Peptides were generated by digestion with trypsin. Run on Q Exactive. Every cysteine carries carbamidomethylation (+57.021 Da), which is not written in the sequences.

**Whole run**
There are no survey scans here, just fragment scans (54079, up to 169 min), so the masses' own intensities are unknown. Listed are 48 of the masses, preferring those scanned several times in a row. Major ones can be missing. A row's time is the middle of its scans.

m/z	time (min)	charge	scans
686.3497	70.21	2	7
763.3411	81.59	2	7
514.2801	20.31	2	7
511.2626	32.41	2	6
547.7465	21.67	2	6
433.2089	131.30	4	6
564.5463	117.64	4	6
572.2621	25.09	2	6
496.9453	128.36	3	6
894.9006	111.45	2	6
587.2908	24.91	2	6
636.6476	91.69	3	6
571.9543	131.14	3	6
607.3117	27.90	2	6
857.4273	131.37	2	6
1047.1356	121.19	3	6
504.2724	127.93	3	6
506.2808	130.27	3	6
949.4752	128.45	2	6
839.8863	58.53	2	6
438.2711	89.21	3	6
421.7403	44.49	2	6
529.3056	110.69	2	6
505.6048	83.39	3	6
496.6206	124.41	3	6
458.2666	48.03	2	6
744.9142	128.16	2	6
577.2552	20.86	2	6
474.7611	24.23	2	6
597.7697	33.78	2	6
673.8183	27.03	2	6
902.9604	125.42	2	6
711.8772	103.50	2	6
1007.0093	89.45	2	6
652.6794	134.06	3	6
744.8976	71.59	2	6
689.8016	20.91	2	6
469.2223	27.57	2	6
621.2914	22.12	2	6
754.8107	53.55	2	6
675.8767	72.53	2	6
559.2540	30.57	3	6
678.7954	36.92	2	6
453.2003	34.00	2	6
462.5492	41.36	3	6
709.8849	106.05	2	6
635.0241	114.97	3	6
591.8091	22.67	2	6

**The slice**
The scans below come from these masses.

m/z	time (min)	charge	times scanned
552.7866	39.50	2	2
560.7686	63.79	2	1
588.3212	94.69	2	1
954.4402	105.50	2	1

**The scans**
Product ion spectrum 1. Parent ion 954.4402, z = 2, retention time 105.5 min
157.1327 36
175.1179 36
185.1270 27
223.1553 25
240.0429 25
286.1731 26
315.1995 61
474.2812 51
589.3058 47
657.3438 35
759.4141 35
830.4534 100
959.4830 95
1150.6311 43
Ions assigned: [(157.1327, "a_2+"), (175.1179, "y_1+"), (185.1270, "b_2+"), (286.1731, "b_3+"), (474.2812, "y_3+"), (589.3058, "y_4+"), (759.4141, "y_6+"), (830.4534, "y_7+"), (959.4830, "y_8+")]
Call: ALTENN[Deamidated]GDMEAAVDWLR via the M+2 peak
Est. probability: 60%
Alternative assignments: ALTEN[Deamidated]NGDMEAAVDWLR via the M+2 peak [25%]

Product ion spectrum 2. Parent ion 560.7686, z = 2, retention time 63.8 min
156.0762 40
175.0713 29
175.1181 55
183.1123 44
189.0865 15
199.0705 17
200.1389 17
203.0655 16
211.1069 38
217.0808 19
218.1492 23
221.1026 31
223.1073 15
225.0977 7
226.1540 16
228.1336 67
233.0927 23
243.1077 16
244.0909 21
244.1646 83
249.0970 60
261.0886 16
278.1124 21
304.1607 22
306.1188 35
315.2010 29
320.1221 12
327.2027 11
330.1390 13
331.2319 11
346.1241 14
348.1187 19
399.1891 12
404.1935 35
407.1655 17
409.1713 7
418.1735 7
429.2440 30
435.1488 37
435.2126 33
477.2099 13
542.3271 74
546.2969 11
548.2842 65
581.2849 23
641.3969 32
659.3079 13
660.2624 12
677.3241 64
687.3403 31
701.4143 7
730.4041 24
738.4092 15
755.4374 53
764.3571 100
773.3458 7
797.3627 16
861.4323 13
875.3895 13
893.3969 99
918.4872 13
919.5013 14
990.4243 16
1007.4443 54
Ions assigned: [(175.1181, "y_1+"), (200.1389, "a_2+"), (211.1069, "b_2-NH3+"), (228.1336, "b_2+"), (304.1607, "y_2+"), (346.1241, "internal ESE"), (418.1735, "y_3-NH3+"), (548.2842, "y_4+"), (677.3241, "y_5+"), (764.3571, "y_6+"), (875.3895, "y_7-H2O+"), (893.3969, "y_7+"), (990.4243, "y_8-NH3+"), (1007.4443, "y_8+")]
Call: LNESELMER
Est. probability: 99%
Alternative assignments: none in contention

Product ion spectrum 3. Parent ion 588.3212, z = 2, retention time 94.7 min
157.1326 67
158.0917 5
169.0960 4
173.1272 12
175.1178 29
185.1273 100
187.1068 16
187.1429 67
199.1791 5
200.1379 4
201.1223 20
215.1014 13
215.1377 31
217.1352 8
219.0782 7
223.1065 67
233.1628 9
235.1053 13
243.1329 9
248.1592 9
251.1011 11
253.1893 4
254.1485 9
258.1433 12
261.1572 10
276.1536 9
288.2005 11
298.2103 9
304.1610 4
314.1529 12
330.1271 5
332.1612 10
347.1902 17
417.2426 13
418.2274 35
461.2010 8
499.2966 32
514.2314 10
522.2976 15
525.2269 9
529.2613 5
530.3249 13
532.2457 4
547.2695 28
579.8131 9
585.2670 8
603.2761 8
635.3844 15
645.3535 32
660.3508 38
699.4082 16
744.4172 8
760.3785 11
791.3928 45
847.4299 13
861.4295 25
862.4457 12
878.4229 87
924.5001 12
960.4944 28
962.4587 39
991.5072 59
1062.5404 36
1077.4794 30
Ions assigned: [(157.1326, "a_2+"), (173.1272, "internal LS-CO"), (185.1273, "b_2+"), (201.1223, "internal LS"), (215.1377, "internal IE-CO"), (219.0782, "internal SM"), (243.1329, "internal IE"), (258.1433, "y_2-H2O+"), (276.1536, "y_2+"), (298.2103, "b_3+"), (314.1529, "internal LSM-H2O"), (332.1612, "internal LSM"), (347.1902, "y_3+"), (418.2274, "y_4+"), (461.2010, "internal SMIE"), (529.2613, "y_5-H2O+"), (547.2695, "y_5+"), (660.3508, "y_6+"), (791.3928, "y_7+"), (878.4229, "y_8+"), (991.5072, "y_9+"), (1062.5404, "y_10+")]
Call: IALSMIEAAEK
Est. probability: 99%
Alternative assignments: none in contention

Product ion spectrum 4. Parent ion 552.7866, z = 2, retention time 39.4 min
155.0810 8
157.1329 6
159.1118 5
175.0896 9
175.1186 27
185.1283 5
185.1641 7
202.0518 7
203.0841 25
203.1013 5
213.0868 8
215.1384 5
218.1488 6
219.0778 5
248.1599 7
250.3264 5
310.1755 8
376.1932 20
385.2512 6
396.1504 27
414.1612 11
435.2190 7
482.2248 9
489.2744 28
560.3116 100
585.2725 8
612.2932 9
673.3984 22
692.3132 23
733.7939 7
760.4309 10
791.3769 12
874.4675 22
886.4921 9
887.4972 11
Ions assigned: [(157.1329, "internal IA-CO"), (175.1186, "y_1+"), (185.1283, "internal IA"), (203.1013, "a_2+"), (213.0868, "b_2-H2O+"), (376.1932, "y_3+"), (414.1612, "b_4-H2O+"), (489.2744, "y_4+"), (560.3116, "y_5+"), (673.3984, "y_6+"), (760.4309, "y_7+"), (874.4675, "y_8+")]
Call: ETNSIALSNR
Est. probability: 99%
Alternative assignments: none in contention

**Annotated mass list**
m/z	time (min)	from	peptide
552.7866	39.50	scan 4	ETNSIALSNR
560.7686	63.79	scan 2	LNESELMER
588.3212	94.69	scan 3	IALSMIEAAEK
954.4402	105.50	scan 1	ALTENN[Deamidated]GDMEAAVDWLR via the M+2 peak (uncertain)